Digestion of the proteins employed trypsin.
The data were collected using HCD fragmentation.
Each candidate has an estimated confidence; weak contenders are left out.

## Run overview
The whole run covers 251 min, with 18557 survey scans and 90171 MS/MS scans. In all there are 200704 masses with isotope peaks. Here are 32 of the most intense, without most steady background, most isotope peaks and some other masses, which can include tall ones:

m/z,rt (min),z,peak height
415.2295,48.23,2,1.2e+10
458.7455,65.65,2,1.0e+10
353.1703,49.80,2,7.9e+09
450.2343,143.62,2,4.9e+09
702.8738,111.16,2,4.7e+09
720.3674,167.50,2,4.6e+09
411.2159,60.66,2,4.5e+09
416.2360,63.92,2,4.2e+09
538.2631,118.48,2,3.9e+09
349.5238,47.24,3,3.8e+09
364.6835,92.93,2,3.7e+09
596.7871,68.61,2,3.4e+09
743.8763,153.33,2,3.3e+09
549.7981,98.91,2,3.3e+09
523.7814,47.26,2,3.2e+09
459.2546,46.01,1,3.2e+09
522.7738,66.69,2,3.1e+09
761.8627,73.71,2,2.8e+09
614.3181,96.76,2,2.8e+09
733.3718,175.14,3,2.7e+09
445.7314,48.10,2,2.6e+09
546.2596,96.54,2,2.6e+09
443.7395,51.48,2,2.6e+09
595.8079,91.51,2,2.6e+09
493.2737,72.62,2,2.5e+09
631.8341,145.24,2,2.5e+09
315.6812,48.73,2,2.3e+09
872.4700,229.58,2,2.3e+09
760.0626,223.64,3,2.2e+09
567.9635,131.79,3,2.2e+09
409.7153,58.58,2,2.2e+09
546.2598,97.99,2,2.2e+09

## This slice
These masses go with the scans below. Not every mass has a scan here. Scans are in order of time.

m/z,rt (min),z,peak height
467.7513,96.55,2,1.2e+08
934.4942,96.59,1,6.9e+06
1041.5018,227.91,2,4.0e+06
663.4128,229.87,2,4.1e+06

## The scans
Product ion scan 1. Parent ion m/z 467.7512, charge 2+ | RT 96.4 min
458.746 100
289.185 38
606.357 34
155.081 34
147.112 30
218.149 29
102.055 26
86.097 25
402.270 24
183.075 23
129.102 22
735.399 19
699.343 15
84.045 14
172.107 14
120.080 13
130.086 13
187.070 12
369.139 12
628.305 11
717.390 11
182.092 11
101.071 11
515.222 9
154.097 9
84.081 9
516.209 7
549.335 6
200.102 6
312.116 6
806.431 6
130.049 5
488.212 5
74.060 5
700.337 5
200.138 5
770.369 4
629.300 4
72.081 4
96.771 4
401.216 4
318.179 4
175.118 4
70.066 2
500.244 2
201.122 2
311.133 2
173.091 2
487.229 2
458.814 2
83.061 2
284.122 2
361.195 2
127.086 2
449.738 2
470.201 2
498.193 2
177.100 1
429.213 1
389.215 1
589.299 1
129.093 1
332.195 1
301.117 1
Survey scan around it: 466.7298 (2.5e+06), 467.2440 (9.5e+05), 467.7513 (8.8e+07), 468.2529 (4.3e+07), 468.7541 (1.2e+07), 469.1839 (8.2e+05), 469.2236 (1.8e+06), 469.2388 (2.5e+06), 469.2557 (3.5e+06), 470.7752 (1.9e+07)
Suggested sequence: QAEGFLAAK, 0.99
Peak annotations: 147.11 -> y1 +K | 218.15 -> y2 +A | 289.19 -> y3 +A | 402.27 -> y4 +L | 549.34 -> y5 +F | 606.36 -> y6 +G | 735.40 -> y7 +E | 806.43 -> y8 +A | 200.10 -> b2 +QA | 129.10 -> y1-18 | 130.09 -> y1-17 | 200.14 -> y2-18 | 201.12 -> y2-17 | 717.39 -> y7-18 | 182.09 -> b2-18 | 183.08 -> b2-17 | 311.13 -> b3-18 | 312.12 -> b3-17 | 369.14 -> b4-17 | 515.22 -> b5-18 | 516.21 -> b5-17 | 628.31 -> b6-18 | 699.34 -> b7-18 | 101.07 -> a1 | 172.11 -> a2 | 458.75 -> precursor-18^2+ | 187.07 -> int. EG | 318.18 -> int. GFL | 332.20 -> int. FLA | 389.22 -> int. GFLA | 84.05 -> immonium E-18 | 84.08 -> immonium K-17 | 86.10 -> immonium L/I | 102.06 -> immonium E | 120.08 -> immonium F

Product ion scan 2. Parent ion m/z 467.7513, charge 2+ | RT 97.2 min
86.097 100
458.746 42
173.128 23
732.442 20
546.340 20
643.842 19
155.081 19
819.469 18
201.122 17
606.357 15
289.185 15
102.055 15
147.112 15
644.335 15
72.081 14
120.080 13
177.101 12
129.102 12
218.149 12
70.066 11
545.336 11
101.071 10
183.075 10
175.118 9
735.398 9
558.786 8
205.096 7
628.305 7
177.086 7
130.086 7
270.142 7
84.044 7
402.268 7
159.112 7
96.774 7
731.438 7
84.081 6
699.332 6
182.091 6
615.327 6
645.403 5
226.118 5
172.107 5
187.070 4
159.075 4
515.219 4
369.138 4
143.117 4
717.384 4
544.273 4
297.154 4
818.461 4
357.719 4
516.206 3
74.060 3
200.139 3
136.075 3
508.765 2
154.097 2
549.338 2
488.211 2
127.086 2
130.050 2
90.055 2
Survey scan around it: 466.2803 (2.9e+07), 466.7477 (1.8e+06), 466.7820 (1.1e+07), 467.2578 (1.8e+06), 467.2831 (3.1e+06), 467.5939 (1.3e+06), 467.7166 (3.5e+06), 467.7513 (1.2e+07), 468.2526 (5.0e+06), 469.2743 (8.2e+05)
The same precursor as scan 1. Shared peaks include that scan's y1, y2, y3, y4, y5, y6 and y7.
Suggested sequence: QAEGFLAAK, 0.99
Peak annotations: 147.11 -> y1 +K | 218.15 -> y2 +A | 289.19 -> y3 +A | 402.27 -> y4 +L | 549.34 -> y5 +F | 606.36 -> y6 +G | 735.40 -> y7 +E | 129.10 -> y1-18 | 130.09 -> y1-17 | 200.14 -> y2-18 | 201.12 -> y2-17 | 717.38 -> y7-18 | 182.09 -> b2-18 | 183.08 -> b2-17 | 369.14 -> b4-17 | 515.22 -> b5-18 | 516.21 -> b5-17 | 628.31 -> b6-18 | 101.07 -> a1 | 172.11 -> a2 | 458.75 -> precursor-18^2+ | 159.08 -> int. EG-28 | 177.10 -> int. GF-28 | 187.07 -> int. EG | 205.10 -> int. GF | 84.04 -> immonium E-18 | 84.08 -> immonium K-17 | 86.10 -> immonium L/I | 102.06 -> immonium E | 120.08 -> immonium F

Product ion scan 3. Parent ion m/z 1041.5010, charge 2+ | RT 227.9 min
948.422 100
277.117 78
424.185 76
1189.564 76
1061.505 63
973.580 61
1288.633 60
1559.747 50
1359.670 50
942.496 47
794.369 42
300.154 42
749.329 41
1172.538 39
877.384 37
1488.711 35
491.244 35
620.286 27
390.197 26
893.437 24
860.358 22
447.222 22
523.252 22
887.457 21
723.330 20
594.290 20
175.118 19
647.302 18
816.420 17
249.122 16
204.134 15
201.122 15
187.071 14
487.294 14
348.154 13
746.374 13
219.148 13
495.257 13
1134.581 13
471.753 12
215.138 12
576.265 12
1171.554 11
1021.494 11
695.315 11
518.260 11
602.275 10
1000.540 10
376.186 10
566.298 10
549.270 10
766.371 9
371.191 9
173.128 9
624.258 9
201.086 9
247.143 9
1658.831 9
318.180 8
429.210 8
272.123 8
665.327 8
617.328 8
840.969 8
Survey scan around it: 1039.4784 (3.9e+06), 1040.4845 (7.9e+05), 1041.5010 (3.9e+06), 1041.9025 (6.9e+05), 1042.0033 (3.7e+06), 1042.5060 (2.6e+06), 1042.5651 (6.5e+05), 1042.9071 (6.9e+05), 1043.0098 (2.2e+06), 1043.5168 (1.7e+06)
Suggested sequence: FEFVAEAVQLAQEETGEK[+57.0215], 0.70; else FEFVAEAVQLAQEETGE[+57.0215]K, 0.05; else other, 0.25
The doubt is over which residue is modified.
Peak annotations under the best match: 204.13 -> y1 +K[+57.0215] | 390.20 -> y3 +GE | 491.24 -> y4 +T | 620.29 -> y5 +E | 749.33 -> y6 +E | 877.38 -> y7 +Q | 948.42 -> y8 +A | 1061.51 -> y9 +L | 1189.56 -> y10 +Q | 1288.63 -> y11 +V | 1359.67 -> y12 +A | 1488.71 -> y13 +E | 1559.75 -> y14 +A | 277.12 -> b2 +FE | 424.19 -> b3 +F | 523.25 -> b4 +V | 594.29 -> b5 +A | 723.33 -> b6 +E | 794.37 -> b7 +A | 893.44 -> b8 +V | 1021.49 -> b9 +Q | 1134.58 -> b10 +L | 602.28 -> y5-18 | 860.36 -> y7-17 | 1171.55 -> y10-18 | 1172.54 -> y10-17 | 249.12 -> a2 | 495.26 -> a4 | 566.30 -> a5 | 766.37 -> a7 | 187.07 -> int. GE | 201.09 -> int. AE | 219.15 -> int. FV-28 | 247.14 -> int. FV | 272.12 -> int. AEA | 300.15 -> int. VAE | 318.18 -> int. FVA | 371.19 -> int. VAEA | 376.19 -> int. EFV | 447.22 -> int. EFVA

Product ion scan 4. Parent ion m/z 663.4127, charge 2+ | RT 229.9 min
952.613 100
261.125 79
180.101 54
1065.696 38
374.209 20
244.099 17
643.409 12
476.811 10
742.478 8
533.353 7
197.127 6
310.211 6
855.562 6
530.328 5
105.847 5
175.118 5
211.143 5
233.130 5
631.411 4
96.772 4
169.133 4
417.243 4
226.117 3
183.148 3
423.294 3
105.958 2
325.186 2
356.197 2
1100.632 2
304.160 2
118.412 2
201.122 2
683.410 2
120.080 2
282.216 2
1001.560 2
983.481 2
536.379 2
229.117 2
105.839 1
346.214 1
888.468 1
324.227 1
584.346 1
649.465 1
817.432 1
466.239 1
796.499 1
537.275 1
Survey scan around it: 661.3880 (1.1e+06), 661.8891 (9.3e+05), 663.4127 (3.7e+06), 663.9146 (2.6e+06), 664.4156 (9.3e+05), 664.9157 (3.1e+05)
Suggested sequence: LM[+15.9949]LPLVLLLER, 0.99
Peak annotations: 175.12 -> y1 +R | 304.16 -> y2 +E | 417.24 -> y3 +L | 530.33 -> y4 +L | 643.41 -> y5 +L | 742.48 -> y6 +V | 855.56 -> y7 +L | 952.61 -> y8 +P | 476.81 -> y8^2+ | 1065.70 -> y9 +L | 533.35 -> y9^2+ | 261.13 -> b2 +LM[+15.9949] | 374.21 -> b3 +L | 584.35 -> b5 +PL | 683.41 -> b6 +V | 796.50 -> b7 +L | 197.13 -> b2-64 | 310.21 -> b3-64 | 356.20 -> b3-18 | 233.13 -> a2 | 346.21 -> a3 | 631.41 -> precursor-64^2+ | 183.15 -> int. LP-28 | 211.14 -> int. LP | 324.23 -> int. LPL | 423.29 -> int. LPLV | 536.38 -> int. PLVLL | 649.47 -> int. PLVLLL

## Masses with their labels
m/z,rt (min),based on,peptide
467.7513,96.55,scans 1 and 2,QAEGFLAAK
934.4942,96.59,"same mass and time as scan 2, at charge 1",QAEGFLAAK
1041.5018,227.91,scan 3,FEFVAEAVQLAQEETGEK[+57.0215] (uncertain)
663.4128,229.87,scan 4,LM[+15.9949]LPLVLLLER